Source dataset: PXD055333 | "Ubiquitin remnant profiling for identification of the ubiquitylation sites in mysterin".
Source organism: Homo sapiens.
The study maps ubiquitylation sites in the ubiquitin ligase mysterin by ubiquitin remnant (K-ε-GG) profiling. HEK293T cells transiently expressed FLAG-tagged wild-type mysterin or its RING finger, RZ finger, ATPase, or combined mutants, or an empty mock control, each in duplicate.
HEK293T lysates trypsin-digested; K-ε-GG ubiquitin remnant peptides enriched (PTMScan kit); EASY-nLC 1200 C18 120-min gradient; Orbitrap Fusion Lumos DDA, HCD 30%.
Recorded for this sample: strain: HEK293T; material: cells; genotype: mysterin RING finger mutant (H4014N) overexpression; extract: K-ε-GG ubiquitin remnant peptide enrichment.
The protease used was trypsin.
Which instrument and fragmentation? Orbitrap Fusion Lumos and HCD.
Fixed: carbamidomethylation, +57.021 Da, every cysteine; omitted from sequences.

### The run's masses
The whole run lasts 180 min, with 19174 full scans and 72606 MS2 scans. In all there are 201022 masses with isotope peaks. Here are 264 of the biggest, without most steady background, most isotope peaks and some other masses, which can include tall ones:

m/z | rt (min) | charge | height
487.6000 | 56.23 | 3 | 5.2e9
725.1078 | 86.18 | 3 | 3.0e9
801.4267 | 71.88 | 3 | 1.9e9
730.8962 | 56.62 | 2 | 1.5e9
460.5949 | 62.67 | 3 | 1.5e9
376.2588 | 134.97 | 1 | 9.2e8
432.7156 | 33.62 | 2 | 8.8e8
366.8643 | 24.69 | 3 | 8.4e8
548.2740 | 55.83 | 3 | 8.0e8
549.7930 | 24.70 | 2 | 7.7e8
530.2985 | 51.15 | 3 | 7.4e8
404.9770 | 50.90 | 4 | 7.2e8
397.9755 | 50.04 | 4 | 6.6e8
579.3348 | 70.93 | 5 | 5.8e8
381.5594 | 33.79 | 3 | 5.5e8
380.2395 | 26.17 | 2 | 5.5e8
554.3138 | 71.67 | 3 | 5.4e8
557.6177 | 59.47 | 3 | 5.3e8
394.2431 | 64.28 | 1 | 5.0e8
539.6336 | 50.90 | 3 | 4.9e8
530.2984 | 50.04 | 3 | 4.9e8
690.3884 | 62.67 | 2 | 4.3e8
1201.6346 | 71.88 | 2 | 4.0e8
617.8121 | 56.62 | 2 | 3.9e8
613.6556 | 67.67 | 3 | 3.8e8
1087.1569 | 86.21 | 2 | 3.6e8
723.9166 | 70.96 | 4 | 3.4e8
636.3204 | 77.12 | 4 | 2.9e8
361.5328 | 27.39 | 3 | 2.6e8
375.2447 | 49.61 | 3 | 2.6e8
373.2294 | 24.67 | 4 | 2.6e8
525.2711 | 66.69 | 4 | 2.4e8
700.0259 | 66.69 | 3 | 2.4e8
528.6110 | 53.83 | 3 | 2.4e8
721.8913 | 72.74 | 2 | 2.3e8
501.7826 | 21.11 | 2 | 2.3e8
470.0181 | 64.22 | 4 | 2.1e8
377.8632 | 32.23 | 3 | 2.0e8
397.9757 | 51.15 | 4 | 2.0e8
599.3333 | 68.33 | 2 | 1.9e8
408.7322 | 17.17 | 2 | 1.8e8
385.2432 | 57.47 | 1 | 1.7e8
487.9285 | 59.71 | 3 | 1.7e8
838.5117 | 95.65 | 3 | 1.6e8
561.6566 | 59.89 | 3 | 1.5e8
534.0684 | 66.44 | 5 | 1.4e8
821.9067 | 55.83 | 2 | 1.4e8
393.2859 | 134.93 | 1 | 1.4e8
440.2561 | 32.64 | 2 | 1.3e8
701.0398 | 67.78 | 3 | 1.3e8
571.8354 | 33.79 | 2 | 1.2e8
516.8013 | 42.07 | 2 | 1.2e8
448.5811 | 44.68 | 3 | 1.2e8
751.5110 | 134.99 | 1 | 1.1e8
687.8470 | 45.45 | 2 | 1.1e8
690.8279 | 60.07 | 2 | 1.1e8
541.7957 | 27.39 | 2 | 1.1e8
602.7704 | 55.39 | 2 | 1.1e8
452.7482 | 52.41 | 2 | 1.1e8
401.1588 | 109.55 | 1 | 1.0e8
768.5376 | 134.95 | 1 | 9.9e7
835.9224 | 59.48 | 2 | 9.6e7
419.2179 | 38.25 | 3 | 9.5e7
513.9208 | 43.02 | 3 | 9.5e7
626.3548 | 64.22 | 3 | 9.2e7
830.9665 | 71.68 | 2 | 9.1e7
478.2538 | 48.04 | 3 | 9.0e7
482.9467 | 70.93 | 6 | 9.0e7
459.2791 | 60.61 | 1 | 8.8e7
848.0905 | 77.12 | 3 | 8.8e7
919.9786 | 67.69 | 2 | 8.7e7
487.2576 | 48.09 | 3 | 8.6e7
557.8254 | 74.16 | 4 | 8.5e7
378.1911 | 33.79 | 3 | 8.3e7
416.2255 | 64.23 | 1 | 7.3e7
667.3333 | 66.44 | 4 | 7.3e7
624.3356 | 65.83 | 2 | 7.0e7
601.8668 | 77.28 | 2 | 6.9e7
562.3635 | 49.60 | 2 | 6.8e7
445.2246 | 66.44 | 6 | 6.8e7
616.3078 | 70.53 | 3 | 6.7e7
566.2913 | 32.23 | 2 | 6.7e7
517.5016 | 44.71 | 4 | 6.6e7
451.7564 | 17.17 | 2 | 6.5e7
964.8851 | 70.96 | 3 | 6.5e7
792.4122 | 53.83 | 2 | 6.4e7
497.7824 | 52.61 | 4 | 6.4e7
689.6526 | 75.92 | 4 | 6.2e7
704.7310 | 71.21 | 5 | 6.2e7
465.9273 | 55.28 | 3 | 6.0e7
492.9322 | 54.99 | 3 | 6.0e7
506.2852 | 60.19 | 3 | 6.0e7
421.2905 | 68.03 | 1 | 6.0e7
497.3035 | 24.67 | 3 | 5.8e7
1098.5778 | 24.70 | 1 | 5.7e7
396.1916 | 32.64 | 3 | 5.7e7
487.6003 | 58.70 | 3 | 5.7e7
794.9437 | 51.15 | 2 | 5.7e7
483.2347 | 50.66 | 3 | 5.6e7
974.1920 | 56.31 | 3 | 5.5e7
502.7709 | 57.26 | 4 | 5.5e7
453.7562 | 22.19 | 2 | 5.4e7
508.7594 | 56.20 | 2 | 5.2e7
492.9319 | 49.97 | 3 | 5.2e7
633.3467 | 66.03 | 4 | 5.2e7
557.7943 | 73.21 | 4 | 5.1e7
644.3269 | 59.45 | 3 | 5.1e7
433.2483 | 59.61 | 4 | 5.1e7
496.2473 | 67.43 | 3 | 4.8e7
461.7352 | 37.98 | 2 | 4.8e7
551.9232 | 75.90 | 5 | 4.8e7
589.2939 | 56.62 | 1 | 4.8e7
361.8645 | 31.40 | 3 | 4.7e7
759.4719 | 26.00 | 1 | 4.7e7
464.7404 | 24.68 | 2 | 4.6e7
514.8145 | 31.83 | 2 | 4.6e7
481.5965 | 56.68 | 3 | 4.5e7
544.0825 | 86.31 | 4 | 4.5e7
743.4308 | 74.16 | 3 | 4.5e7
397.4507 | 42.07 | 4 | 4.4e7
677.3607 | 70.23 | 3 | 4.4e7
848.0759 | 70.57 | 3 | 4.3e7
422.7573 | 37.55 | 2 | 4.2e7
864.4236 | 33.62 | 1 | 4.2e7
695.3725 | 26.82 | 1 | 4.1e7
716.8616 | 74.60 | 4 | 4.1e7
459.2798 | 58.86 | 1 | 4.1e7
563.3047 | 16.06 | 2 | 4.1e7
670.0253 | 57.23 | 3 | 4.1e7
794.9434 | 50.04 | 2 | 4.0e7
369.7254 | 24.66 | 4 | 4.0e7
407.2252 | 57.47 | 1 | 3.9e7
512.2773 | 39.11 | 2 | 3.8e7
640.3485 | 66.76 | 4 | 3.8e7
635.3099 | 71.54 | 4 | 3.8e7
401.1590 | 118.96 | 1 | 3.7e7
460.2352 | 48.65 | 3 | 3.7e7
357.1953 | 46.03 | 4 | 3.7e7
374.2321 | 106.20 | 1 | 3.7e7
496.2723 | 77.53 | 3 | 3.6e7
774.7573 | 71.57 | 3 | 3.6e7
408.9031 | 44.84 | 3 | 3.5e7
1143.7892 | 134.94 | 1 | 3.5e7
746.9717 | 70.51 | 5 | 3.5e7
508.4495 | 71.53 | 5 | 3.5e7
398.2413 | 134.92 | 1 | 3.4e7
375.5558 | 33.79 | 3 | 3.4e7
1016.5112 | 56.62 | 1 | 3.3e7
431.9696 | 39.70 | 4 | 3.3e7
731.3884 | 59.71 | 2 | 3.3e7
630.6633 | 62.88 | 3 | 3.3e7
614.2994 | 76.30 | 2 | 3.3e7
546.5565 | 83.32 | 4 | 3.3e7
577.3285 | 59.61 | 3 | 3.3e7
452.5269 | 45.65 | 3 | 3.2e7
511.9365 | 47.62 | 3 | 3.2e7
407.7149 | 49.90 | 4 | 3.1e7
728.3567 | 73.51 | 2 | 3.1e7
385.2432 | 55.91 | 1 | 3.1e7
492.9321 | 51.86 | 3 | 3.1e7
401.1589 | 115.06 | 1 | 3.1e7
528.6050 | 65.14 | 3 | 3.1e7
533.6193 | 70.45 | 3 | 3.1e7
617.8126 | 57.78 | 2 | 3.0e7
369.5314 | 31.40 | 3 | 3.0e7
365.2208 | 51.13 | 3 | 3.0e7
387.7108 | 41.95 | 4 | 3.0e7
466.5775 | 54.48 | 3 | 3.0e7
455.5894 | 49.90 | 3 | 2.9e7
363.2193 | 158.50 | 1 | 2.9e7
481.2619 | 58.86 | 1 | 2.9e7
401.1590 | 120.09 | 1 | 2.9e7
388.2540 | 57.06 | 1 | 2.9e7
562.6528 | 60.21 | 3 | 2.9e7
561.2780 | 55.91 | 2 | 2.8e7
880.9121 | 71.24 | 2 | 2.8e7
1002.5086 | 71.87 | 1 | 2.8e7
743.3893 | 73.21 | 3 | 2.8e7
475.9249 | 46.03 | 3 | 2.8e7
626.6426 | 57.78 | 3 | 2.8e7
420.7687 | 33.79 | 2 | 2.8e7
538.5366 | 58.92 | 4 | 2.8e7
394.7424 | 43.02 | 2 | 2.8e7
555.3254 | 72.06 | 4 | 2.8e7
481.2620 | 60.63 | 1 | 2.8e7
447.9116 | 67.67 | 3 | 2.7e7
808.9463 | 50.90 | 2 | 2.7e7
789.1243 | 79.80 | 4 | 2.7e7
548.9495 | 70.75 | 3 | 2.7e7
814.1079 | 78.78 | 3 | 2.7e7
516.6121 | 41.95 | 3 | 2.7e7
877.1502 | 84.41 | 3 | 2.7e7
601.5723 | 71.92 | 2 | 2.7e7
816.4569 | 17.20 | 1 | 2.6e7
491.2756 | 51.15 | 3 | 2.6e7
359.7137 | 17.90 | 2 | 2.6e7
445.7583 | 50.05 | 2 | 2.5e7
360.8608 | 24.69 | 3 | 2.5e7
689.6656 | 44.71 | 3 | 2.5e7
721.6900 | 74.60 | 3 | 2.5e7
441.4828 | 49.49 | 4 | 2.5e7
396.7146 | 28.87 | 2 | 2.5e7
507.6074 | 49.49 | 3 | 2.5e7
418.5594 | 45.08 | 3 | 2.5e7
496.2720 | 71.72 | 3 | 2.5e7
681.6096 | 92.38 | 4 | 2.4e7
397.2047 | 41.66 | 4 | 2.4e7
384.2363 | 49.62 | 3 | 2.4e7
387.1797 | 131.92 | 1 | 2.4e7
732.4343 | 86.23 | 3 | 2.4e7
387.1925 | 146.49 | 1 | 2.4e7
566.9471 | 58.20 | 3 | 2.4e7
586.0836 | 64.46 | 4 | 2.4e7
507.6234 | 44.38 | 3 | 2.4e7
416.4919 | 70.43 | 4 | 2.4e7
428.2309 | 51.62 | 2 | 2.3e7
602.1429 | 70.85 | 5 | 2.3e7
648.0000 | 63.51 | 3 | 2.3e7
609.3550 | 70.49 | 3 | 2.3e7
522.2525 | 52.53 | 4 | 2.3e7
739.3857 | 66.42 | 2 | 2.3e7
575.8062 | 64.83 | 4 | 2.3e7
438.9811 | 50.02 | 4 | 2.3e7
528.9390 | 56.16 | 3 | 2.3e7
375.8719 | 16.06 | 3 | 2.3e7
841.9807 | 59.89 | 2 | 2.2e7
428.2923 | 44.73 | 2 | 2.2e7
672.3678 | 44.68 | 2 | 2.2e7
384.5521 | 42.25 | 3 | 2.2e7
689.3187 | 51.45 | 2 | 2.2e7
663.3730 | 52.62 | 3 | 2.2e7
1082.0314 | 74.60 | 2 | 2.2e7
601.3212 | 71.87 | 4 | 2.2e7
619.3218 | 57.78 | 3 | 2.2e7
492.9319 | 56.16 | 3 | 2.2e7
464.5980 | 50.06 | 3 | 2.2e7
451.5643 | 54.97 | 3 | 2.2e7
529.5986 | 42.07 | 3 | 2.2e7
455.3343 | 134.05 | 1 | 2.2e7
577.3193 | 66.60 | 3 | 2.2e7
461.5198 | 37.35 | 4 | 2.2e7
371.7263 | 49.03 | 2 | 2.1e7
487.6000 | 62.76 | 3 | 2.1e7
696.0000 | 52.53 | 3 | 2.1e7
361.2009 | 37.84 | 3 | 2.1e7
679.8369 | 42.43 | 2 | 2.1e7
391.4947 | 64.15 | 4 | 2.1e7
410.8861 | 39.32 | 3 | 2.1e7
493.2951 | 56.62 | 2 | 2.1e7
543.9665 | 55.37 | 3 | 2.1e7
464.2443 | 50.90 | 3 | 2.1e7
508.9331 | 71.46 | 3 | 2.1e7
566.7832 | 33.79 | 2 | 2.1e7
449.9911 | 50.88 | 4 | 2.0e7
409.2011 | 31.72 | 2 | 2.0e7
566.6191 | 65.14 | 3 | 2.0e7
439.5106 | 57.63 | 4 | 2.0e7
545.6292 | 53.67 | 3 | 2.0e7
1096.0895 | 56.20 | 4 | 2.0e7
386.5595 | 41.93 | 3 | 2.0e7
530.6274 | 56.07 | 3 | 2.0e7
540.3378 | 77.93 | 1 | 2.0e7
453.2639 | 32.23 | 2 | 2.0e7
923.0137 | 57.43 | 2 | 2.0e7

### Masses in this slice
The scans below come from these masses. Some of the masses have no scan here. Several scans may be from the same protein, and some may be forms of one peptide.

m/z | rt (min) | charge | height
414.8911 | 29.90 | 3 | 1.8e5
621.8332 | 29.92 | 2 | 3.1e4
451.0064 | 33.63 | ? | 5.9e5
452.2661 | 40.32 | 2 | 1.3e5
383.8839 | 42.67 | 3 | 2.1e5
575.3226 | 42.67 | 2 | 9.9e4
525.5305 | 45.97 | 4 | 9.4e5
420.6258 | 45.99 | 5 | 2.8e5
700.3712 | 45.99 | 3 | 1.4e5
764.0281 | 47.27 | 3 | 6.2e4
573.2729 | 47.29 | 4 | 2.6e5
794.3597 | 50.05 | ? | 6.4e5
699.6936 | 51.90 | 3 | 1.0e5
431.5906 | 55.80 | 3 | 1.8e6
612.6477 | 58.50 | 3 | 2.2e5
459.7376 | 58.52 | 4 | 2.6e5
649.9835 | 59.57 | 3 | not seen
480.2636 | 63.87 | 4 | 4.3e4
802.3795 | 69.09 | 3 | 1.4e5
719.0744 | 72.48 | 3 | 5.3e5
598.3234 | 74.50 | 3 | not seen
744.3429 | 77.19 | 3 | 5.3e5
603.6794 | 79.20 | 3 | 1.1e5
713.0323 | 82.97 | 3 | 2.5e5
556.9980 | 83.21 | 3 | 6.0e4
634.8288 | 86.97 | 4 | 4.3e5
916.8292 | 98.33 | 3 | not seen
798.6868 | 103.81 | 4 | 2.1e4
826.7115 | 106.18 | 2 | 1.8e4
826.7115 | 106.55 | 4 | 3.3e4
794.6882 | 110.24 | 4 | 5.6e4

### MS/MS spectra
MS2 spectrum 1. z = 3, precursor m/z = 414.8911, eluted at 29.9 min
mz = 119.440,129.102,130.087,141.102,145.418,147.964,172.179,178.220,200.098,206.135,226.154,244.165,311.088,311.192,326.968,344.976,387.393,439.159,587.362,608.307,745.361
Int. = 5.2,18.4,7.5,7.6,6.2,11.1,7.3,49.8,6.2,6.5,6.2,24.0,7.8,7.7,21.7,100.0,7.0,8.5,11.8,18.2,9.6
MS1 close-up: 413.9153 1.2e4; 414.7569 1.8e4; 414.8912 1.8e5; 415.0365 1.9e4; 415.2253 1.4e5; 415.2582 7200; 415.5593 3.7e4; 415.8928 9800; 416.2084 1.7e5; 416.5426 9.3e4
Potential peptides:
#1 LK(+114.04)AAHSYNPK (very likely)
Protein: YTH domain-containing family protein 1 (YTHDF1, Q9BYJ9)
Fragment annotation: 129.102 (y_1-H2O), 130.087 (y_1-NH3), 226.154 (y_2-H2O), 244.165 (y_2), 608.307 (y_5), 745.361 (y_6)

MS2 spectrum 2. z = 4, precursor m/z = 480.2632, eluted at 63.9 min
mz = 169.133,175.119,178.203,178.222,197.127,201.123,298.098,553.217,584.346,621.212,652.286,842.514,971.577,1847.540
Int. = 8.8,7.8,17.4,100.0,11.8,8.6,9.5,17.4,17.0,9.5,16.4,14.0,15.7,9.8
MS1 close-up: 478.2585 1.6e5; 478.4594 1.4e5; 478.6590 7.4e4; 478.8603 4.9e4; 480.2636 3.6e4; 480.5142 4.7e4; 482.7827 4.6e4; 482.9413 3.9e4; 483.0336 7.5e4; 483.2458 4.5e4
Potential peptides:
#1 HCPSAVVPVELQK(+114.04)LAR (very likely)
Protein: Constitutive coactivator of PPAR-gamma-like protein 1 (FAM120A, Q9NZB2)
Fragment annotation: 175.119 (y_1), 298.098 (b_2), 553.217 (b_5), 584.346 (y_9++), 652.286 (b_6), 842.514 (y_6), 971.577 (y_7)

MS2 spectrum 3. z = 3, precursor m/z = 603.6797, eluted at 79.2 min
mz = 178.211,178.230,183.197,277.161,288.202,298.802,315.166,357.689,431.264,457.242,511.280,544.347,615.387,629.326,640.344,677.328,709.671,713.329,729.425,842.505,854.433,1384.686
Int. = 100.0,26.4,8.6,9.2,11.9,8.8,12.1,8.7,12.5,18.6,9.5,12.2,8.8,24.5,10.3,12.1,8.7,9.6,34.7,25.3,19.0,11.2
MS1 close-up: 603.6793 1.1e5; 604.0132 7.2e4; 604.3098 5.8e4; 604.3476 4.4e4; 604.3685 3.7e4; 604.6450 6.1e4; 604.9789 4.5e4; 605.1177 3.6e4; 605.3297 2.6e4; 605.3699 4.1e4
Potential peptides:
#1 DVK(+114.04)PSNVLINALGQVK (very likely)
Protein: Dual specificity mitogen-activated protein kinase kinase 6 (MAP2K6, P52564)
Fragment annotation: 431.264 (y_4), 457.242 (b_3), 544.347 (y_5), 615.387 (y_6), 729.425 (y_7), 842.505 (y_8), 854.433 (b_7)

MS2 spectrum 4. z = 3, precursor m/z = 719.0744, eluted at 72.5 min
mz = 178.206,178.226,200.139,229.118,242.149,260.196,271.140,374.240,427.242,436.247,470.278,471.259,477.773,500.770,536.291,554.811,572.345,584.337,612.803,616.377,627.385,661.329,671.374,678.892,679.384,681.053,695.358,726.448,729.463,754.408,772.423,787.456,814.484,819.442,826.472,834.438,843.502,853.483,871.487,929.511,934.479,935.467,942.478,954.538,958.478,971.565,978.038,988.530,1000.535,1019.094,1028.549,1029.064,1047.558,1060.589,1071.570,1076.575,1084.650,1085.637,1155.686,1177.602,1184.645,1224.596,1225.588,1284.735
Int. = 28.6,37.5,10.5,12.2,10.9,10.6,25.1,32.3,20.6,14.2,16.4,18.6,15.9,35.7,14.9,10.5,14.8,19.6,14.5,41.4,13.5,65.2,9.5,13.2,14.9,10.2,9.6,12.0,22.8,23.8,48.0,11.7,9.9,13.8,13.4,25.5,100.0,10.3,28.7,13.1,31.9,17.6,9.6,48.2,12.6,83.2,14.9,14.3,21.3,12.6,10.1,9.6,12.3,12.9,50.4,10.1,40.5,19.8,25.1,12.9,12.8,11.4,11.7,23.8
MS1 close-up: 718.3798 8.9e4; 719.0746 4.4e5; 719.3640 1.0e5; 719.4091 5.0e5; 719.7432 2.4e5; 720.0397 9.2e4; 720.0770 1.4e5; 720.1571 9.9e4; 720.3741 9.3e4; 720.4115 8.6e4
Potential peptides: unknown

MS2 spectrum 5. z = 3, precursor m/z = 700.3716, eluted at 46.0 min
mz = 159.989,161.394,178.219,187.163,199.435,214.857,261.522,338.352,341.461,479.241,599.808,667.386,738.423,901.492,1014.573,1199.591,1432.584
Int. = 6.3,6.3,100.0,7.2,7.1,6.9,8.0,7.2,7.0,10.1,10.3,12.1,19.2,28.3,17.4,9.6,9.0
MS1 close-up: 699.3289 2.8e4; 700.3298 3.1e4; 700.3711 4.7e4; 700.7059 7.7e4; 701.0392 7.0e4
Potential peptides:
#1 RQETK(+114.04)EAQLYAAQAHLK (very likely)
Protein: Nuclear autoantigenic sperm protein (NASP, P49321)
Fragment annotation: 479.241 (b_7++), 599.808 (b_9++), 667.386 (y_6), 738.423 (y_7), 901.492 (y_8), 1014.573 (y_9)

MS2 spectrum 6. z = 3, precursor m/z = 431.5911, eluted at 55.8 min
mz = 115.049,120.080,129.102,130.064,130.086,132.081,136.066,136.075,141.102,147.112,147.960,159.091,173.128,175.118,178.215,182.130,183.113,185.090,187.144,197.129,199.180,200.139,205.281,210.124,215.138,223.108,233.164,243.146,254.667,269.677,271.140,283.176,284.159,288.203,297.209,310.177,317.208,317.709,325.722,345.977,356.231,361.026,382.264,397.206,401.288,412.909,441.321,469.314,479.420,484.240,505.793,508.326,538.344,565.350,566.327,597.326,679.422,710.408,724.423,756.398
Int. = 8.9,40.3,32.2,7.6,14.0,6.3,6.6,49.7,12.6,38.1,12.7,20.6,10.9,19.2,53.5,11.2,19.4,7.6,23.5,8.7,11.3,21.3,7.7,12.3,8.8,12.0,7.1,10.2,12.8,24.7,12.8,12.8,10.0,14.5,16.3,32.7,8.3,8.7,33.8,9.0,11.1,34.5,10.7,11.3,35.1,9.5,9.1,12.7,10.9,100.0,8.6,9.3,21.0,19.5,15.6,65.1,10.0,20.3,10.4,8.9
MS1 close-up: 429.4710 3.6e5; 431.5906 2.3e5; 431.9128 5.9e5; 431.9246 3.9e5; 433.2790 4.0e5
Potential peptides:
#1 QVLK(+114.04)IISSYK (near certain)
Protein: YTH domain-containing family protein 1 (YTHDF1, Q9BYJ9)
Fragment annotation: 129.102 (y_1-H2O), 130.086 (y_1-NH3), 136.075 (Y immonium), 147.112 (y_1), 200.139 (a_2), 210.124 (b_2-H2O), 283.176 (b_4-H2O++), 310.177 (y_2), 397.206 (y_3), 469.314 (int. LK(+114.04)I), 484.240 (y_4), 565.350 (b_4-H2O), 566.327 (b_4-NH3), 597.326 (y_5), 679.422 (b_5-NH3), 710.408 (y_6)

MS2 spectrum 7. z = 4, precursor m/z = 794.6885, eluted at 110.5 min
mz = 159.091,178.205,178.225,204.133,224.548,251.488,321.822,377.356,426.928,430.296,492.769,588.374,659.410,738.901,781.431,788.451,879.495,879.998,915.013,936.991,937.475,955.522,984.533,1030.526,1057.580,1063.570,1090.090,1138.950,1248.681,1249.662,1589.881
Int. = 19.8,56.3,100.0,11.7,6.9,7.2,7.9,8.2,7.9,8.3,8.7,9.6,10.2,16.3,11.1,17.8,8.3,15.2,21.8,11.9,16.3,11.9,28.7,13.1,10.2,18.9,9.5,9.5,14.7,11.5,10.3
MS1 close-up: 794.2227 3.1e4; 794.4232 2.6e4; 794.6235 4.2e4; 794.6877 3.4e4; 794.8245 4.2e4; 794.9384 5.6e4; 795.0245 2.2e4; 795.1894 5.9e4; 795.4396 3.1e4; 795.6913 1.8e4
Potential peptides:
#1 LLGLGQK(+114.04)HLVMGDIPAAVNAFQEAASLLGK (very likely)
Protein: Nuclear autoantigenic sperm protein (NASP, P49321)
Fragment annotation: 204.133 (y_2), 430.296 (y_4), 588.374 (y_6), 659.410 (y_7), 738.901 (b_13++), 788.451 (y_8), 879.495 (b_16++), 879.998 (b_16++ iso1), 915.013 (b_17++), 955.522 (b_18-H2O++), 1063.570 (y_10), 1248.681 (y_12), 1589.881 (b_14)

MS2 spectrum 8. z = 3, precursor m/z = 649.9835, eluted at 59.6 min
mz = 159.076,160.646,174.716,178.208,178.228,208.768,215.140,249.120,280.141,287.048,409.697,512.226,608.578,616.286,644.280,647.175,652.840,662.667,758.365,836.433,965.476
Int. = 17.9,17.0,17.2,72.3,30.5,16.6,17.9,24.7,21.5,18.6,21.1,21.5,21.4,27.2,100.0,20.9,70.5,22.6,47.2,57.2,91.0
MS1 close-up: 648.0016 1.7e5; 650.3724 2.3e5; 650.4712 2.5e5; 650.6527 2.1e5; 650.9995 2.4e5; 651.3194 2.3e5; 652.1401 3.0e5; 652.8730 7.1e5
Potential peptides:
#1 AAHSYNPK(+114.04)EFEWNLK (very likely)
Protein: YTH domain-containing family protein 1 (YTHDF1, Q9BYJ9)
Fragment annotation: 280.141 (b_3), 512.226 (b_5-H2O), 616.286 (a_6), 644.280 (b_6), 652.840 (y_9++), 836.433 (y_6), 965.476 (y_7)

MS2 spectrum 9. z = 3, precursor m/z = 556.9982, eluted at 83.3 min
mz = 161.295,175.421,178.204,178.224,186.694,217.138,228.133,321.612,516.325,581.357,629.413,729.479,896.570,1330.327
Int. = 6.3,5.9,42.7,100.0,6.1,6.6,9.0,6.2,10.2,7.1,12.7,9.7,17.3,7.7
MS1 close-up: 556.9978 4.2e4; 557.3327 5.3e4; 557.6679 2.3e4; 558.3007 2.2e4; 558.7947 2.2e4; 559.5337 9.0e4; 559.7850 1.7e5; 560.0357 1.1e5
Potential peptides:
#1 GAVLFGLDPAVIK(+114.04)VR (very likely)
Protein: Heat shock 70 kDa protein 12A (HSPA12A, O43301)
Fragment annotation: 228.133 (b_3), 516.325 (y_3), 629.413 (y_4), 896.570 (y_7)

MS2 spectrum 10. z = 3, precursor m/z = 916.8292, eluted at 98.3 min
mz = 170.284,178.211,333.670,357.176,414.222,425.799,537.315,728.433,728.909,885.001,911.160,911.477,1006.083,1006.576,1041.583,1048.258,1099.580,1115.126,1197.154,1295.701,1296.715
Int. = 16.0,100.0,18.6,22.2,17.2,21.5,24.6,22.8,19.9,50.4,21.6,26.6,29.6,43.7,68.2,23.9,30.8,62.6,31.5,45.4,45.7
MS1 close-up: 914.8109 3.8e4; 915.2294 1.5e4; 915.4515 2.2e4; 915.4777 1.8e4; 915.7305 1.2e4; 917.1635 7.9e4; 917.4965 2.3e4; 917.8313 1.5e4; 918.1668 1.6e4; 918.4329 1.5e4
Potential peptides:
#1 ELNYFAK(+114.04)ALESPERPFLAILGGAK (very likely)
Protein: Phosphoglycerate kinase 1 (PGK1, P00558)
Fragment annotation: 357.176 (b_3), 728.433 (y_14++), 885.001 (y_17++), 911.160 (parent-NH3+++), 1006.083 (y_18++), 1006.576 (y_18++ iso1), 1041.583 (y_19++), 1115.126 (y_20++)

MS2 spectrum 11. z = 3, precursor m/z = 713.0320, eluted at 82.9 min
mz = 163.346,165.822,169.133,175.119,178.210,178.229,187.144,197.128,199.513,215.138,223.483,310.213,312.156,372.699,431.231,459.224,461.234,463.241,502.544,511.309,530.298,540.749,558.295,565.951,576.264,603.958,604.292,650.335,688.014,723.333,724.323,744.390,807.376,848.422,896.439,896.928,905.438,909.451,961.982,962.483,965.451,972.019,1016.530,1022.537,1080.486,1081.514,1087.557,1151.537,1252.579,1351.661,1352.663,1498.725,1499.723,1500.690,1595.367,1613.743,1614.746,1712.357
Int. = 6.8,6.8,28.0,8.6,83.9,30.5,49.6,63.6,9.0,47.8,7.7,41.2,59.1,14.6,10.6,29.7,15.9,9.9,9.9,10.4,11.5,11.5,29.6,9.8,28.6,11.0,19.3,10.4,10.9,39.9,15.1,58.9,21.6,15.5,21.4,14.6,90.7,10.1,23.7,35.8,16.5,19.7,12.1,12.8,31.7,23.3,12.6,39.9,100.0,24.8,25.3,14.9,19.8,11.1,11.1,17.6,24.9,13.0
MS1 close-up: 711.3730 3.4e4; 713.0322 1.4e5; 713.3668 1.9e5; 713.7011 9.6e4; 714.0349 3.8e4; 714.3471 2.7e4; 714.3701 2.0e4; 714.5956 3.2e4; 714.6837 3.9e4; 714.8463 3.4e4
Potential peptides:
#1 ITLPVDFVTADK(+114.04)FDENAK (near certain)
Protein: Phosphoglycerate kinase 1 (PGK1, P00558)
Fragment annotation: 187.144 (a_2), 197.128 (b_2-H2O), 215.138 (b_2), 310.213 (b_3-H2O), 312.156 (int. PVD), 459.224 (int. PVDF), 461.234 (y_4), 540.749 (y_8++), 558.295 (int. PVDFV), 576.264 (y_5), 603.958 (y_15+++), 604.292 (y_15+++ iso1), 723.333 (y_6), 807.376 (y_13++), 896.439 (y_15-H2O++), 896.928 (y_15-NH3++), 905.438 (y_15++), 961.982 (y_16++), 962.483 (y_16++ iso1), 1080.486 (y_8), 1151.537 (y_9), 1252.579 (y_10), 1351.661 (y_11), 1352.663 (y_11 iso1), 1498.725 (y_12), 1499.723 (y_12 iso1), 1613.743 (y_13), 1614.746 (y_13 iso1)

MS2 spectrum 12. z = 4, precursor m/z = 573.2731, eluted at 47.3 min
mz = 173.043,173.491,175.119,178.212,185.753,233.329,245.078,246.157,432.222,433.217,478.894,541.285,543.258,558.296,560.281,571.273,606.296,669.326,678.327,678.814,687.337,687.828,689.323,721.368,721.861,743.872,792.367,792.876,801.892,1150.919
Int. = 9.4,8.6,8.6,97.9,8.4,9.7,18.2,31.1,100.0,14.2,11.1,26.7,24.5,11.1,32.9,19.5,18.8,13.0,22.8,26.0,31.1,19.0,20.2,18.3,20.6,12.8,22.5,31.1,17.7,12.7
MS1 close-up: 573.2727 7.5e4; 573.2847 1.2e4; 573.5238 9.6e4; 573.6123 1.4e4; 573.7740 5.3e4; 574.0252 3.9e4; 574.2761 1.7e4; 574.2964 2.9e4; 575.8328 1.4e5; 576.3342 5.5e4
Potential peptides:
#1 QK(+114.04)GSYLTHEASGLDEQGEAR (very likely)
Protein: Cell adhesion molecule 4 (CADM4, Q8NFZ8)
Fragment annotation: 175.119 (y_1), 245.078 (int. DE), 246.157 (y_2), 432.222 (y_4), 543.258 (y_5-NH3), 560.281 (y_5), 571.273 (b_9-NH3++), 606.296 (b_10-H2O++), 678.327 (b_5), 678.814 (b_12-NH3++), 689.323 (y_6), 743.872 (b_13++), 792.876 (b_14-NH3++)

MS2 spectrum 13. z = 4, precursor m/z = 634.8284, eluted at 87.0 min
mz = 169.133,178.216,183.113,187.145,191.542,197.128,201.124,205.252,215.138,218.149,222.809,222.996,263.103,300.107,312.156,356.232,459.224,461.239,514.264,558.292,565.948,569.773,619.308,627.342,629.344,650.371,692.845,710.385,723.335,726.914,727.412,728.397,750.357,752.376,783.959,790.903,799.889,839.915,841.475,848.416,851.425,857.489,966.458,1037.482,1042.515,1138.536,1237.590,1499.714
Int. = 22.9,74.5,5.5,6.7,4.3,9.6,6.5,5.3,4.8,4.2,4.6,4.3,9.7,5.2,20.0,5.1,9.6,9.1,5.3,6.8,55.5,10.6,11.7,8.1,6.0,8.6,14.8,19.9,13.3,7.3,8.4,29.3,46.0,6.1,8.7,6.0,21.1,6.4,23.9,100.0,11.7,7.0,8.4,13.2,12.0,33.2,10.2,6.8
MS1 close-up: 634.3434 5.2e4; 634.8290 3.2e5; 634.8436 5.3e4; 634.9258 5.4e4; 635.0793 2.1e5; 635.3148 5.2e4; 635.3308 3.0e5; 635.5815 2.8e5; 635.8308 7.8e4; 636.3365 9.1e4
Potential peptides:
#1 N(+0.98)GVK(+114.04)ITLPVDFVTADKFDENAK (very likely)
Protein: Phosphoglycerate kinase 1 (PGK1, P00558)
Fragment annotation: 169.133 (int. PV-CO), 187.145 (int. IT-CO), 197.128 (int. PV), 201.124 (y_2-NH3), 215.138 (int. IT), 218.149 (y_2), 263.103 (int. DF), 312.156 (int. PVD), 356.232 (int. K(+114.04)I), 459.224 (int. PVDF), 461.239 (y_4), 514.264 (b_4), 558.292 (int. PVDFV), 565.948 (y_15+++), 569.773 (y_10++), 619.308 (y_11++), 627.342 (b_5), 692.845 (y_12++), 710.385 (b_6-H2O), 723.335 (y_6), 728.397 (b_6), 750.357 (y_13++), 799.889 (y_14++), 839.915 (y_15-NH3++), 841.475 (b_7), 848.416 (y_15++), 851.425 (y_7), 966.458 (y_8), 1037.482 (y_9), 1138.536 (y_10), 1237.590 (y_11), 1499.714 (y_13)

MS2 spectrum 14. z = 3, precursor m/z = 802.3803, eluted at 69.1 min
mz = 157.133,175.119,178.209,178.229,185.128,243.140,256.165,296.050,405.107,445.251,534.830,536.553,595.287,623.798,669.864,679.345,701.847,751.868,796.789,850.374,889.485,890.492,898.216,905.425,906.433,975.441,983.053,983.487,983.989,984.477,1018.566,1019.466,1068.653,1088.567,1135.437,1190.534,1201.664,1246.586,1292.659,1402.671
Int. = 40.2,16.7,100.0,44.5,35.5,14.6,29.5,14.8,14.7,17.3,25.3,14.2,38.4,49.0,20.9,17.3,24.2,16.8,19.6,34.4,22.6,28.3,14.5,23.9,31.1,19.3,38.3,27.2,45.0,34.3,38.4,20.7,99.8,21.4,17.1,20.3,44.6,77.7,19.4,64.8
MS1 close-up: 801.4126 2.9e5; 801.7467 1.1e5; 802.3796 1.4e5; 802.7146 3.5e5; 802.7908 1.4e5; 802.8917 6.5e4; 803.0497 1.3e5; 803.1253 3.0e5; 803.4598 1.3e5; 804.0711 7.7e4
Potential peptides:
#1 ALALDCEMVGVGPK(+114.04)GEESMAAR (very likely)
Protein: RNA exonuclease 4 (REXO4, Q9GZR2)
Fragment annotation: 157.133 (a_2), 175.119 (y_1), 185.128 (b_2), 256.165 (b_3), 405.107 (int. DCE), 595.287 (y_10++), 623.798 (y_11++), 701.847 (y_13++), 850.374 (y_8), 1246.586 (y_11), 1402.671 (y_13)

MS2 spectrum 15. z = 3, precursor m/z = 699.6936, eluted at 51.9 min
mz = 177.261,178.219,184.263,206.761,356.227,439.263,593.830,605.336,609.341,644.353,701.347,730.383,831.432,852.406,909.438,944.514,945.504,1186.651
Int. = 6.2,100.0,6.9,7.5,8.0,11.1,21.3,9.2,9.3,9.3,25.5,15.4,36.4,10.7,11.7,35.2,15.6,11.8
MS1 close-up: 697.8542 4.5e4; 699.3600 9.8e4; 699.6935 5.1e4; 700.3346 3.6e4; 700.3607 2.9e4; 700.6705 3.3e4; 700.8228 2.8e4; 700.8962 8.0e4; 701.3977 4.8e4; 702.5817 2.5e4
Potential peptides: unknown

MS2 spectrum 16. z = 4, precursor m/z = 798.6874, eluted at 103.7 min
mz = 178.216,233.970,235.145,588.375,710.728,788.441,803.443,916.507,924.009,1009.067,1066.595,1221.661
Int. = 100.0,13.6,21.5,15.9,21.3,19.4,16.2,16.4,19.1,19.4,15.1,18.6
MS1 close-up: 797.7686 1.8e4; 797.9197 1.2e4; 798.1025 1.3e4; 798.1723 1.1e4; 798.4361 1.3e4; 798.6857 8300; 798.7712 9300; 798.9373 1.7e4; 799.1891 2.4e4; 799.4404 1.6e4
Potential peptides:
#1 LLGLGQK(+114.04)HLVM(+15.99)GDIPAAVNAFQEAASLLGK (toss-up)
Protein: Nuclear autoantigenic sperm protein (NASP, P49321), if the peptide is right
Fragment annotation: 588.375 (y_6), 788.441 (y_8), 803.443 (b_14++), 916.507 (y_9)

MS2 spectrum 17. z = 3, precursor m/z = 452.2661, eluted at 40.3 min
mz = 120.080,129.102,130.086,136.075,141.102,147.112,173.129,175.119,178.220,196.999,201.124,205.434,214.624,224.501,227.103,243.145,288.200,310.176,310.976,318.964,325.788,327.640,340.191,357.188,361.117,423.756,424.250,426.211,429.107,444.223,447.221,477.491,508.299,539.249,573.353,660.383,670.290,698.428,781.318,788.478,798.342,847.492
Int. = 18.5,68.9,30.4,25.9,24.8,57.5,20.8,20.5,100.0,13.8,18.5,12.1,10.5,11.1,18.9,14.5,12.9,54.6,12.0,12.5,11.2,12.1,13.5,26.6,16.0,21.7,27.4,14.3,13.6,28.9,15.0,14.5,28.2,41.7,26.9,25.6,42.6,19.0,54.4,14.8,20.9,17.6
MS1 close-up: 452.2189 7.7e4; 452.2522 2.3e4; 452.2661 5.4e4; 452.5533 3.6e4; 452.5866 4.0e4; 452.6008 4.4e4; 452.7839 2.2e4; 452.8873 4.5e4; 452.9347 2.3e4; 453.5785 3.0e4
Potential peptides:
#1 K(+114.04)KHPELITFK (very likely)
#2 KK(+114.04)HPELITFK (long shot)
These differ only in where the modification sits.
Protein: TBC1 domain family member 23 (TBC1D23, Q9NUY8)
Fragment annotation (top candidate): 120.080 (F immonium), 129.102 (y_1-H2O), 130.086 (y_1-NH3), 147.112 (y_1), 424.250 (b_6++), 508.299 (b_3), 847.492 (b_6)

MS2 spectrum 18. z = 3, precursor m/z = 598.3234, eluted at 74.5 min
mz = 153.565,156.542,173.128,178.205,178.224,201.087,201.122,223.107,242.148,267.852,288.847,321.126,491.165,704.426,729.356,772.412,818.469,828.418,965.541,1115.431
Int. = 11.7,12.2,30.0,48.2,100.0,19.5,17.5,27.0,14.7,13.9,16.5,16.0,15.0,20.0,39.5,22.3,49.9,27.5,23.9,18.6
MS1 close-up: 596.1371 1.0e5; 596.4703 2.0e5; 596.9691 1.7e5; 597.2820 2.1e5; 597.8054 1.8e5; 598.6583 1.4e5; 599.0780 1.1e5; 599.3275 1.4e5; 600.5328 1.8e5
Potential peptides:
#1 K(+114.04)GTDVNVFNTILTTR (very likely)
Protein: Annexin A1 (ANXA1, P04083)
Fragment annotation: 704.426 (y_6), 729.356 (b_6), 818.469 (y_7), 828.418 (b_7), 965.541 (y_8)

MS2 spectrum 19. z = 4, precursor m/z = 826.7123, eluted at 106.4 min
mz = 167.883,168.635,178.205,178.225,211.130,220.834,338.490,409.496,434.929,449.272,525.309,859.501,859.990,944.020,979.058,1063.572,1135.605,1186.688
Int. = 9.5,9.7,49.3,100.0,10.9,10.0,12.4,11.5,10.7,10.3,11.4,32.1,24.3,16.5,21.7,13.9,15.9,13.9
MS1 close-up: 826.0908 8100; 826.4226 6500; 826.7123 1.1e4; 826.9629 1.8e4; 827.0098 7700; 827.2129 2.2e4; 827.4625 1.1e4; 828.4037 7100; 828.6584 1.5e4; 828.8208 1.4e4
Potential peptides:
#1 K(+114.04)LLGLGQKHLVMGDIPAAVNAFQEAASLLGK (toss-up)
#2 KLLGLGQK(+114.04)HLVMGDIPAAVNAFQEAASLLGK (long shot)
These differ only in where the modification sits.
Protein: Nuclear autoantigenic sperm protein (NASP, P49321), if the peptide is right
Fragment annotation (top candidate): 859.501 (b_15++), 979.058 (b_18++), 1063.572 (y_10)

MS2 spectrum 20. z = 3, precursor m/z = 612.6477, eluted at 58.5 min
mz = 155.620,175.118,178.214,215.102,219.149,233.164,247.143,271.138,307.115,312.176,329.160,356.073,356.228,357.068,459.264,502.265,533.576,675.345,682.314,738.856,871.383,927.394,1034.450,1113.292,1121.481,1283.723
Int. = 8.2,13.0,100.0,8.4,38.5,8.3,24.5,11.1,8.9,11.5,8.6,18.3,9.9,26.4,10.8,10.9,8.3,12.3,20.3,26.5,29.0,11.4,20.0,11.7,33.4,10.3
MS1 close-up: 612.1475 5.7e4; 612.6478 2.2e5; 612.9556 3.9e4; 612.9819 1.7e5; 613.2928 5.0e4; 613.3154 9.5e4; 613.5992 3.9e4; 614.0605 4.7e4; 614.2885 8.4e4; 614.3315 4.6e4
Potential peptides:
#1 VFIIK(+114.04)SYSEDDIHR (near certain)
Protein: YTH domain-containing family protein 1 (YTHDF1, Q9BYJ9) (or a close relative)
Fragment annotation: 175.118 (y_1), 219.149 (a_2), 247.143 (b_2), 312.176 (y_2), 356.228 (int. IK(+114.04)), 682.314 (y_10++), 738.856 (y_11++), 871.383 (y_7), 1034.450 (y_8), 1121.481 (y_9)

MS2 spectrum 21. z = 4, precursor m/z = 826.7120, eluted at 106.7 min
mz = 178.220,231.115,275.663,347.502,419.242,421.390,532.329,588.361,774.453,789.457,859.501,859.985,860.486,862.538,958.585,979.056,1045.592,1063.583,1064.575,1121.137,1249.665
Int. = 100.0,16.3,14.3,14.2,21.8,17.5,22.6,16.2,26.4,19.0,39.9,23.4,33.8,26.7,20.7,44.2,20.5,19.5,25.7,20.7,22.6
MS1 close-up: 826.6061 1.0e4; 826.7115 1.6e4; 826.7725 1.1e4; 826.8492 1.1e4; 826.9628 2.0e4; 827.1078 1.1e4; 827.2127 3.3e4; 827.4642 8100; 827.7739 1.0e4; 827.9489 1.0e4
Potential peptides:
#1 K(+114.04)LLGLGQKHLVMGDIPAAVNAFQEAASLLGK (toss-up)
#2 KLLGLGQK(+114.04)HLVMGDIPAAVNAFQEAASLLGK (long shot)
These differ only in where the modification sits.
Protein: Nuclear autoantigenic sperm protein (NASP, P49321), if the peptide is right
Fragment annotation (top candidate): 588.361 (y_6), 859.501 (b_15++), 979.056 (b_18++), 1063.583 (y_10), 1121.137 (b_21++), 1249.665 (b_23-H2O++)

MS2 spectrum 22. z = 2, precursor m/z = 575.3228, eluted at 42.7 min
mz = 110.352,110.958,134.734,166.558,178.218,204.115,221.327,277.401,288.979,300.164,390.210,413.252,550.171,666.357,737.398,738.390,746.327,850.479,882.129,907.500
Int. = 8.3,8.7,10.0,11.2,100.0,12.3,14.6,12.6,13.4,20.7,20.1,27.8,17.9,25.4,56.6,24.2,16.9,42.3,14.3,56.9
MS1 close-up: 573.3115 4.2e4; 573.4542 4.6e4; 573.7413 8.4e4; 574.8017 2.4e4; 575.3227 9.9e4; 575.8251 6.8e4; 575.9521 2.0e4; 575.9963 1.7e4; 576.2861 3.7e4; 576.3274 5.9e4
Potential peptides:
#1 K(+114.04)GLAYIQSR (near certain)
Protein: TBC1 domain family member 23 (TBC1D23, Q9NUY8)
Fragment annotation: 300.164 (b_2), 390.210 (y_3), 413.252 (b_3), 666.357 (y_5), 737.398 (y_6), 850.479 (y_7), 907.500 (y_8)

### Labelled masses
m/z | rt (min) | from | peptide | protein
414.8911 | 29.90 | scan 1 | LK(+114.04)AAHSYNPK | YTHDF1
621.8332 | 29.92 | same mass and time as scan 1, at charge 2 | LK(+114.04)AAHSYNPK | YTHDF1
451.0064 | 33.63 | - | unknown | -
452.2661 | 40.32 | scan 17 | K(+114.04)KHPELITFK (site uncertain) | TBC1D23
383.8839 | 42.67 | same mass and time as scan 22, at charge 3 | K(+114.04)GLAYIQSR | TBC1D23
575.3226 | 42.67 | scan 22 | K(+114.04)GLAYIQSR | TBC1D23
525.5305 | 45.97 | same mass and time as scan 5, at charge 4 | RQETK(+114.04)EAQLYAAQAHLK | NASP
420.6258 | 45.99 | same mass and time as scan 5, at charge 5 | RQETK(+114.04)EAQLYAAQAHLK | NASP
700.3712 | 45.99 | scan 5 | RQETK(+114.04)EAQLYAAQAHLK | NASP
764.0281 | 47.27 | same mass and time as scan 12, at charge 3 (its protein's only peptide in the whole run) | QK(+114.04)GSYLTHEASGLDEQGEAR | CADM4 (rests on one peptide)
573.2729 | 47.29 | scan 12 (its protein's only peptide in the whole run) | QK(+114.04)GSYLTHEASGLDEQGEAR | CADM4 (rests on one peptide)
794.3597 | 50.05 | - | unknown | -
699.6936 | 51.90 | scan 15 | unknown | -
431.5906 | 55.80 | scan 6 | QVLK(+114.04)IISSYK | YTHDF1
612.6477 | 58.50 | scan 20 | VFIIK(+114.04)SYSEDDIHR | YTHDF1 (or a close relative)
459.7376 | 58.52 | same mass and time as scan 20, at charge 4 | VFIIK(+114.04)SYSEDDIHR | YTHDF1 (or a close relative)
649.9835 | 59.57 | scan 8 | AAHSYNPK(+114.04)EFEWNLK | YTHDF1
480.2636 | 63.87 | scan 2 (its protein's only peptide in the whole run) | HCPSAVVPVELQK(+114.04)LAR | FAM120A (rests on one peptide)
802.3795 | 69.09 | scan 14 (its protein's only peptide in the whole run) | ALALDCEMVGVGPK(+114.04)GEESMAAR | REXO4 (rests on one peptide)
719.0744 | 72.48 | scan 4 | unknown | -
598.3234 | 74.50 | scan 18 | K(+114.04)GTDVNVFNTILTTR | ANXA1
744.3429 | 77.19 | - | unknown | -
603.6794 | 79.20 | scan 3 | DVK(+114.04)PSNVLINALGQVK | MAP2K6
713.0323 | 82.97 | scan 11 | ITLPVDFVTADK(+114.04)FDENAK | PGK1
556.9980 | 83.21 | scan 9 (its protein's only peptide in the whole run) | GAVLFGLDPAVIK(+114.04)VR | HSPA12A (rests on one peptide)
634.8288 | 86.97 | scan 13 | N(+0.98)GVK(+114.04)ITLPVDFVTADKFDENAK | PGK1
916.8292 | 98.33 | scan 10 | ELNYFAK(+114.04)ALESPERPFLAILGGAK | PGK1
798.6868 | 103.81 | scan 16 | LLGLGQK(+114.04)HLVM(+15.99)GDIPAAVNAFQEAASLLGK (uncertain) | NASP, if the peptide is right
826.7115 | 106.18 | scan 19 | K(+114.04)LLGLGQKHLVMGDIPAAVNAFQEAASLLGK (only a guess) | NASP, if the peptide is right
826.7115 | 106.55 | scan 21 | K(+114.04)LLGLGQKHLVMGDIPAAVNAFQEAASLLGK (only a guess) | NASP, if the peptide is right
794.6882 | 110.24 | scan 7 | LLGLGQK(+114.04)HLVMGDIPAAVNAFQEAASLLGK | NASP

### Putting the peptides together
- Scans 1, 6, 8 and 20: 4 peptides of YTH domain-containing family protein 1 (YTHDF1, Q9BYJ9). These scans cover residues 371-387, 391-404 and 518-527 of its 559 residues. 1 of the peptides could also come from a close relative.
- Scans 5 and 7: 2 peptides of Nuclear autoantigenic sperm protein (NASP, P49321). These scans cover residues 46-75 and 531-547 of its 788 residues. Scans 16, 19 and 21 may belong here too.
- Scans 10, 11 and 13: 3 peptides of Phosphoglycerate kinase 1 (PGK1, P00558). These scans cover residues 193-216 and 276-297 of its 417 residues.
- Scans 17 and 22: 2 peptides of TBC1 domain family member 23 (TBC1D23, Q9NUY8). These scans cover residues 627-635 and 648-657 of its 699 residues.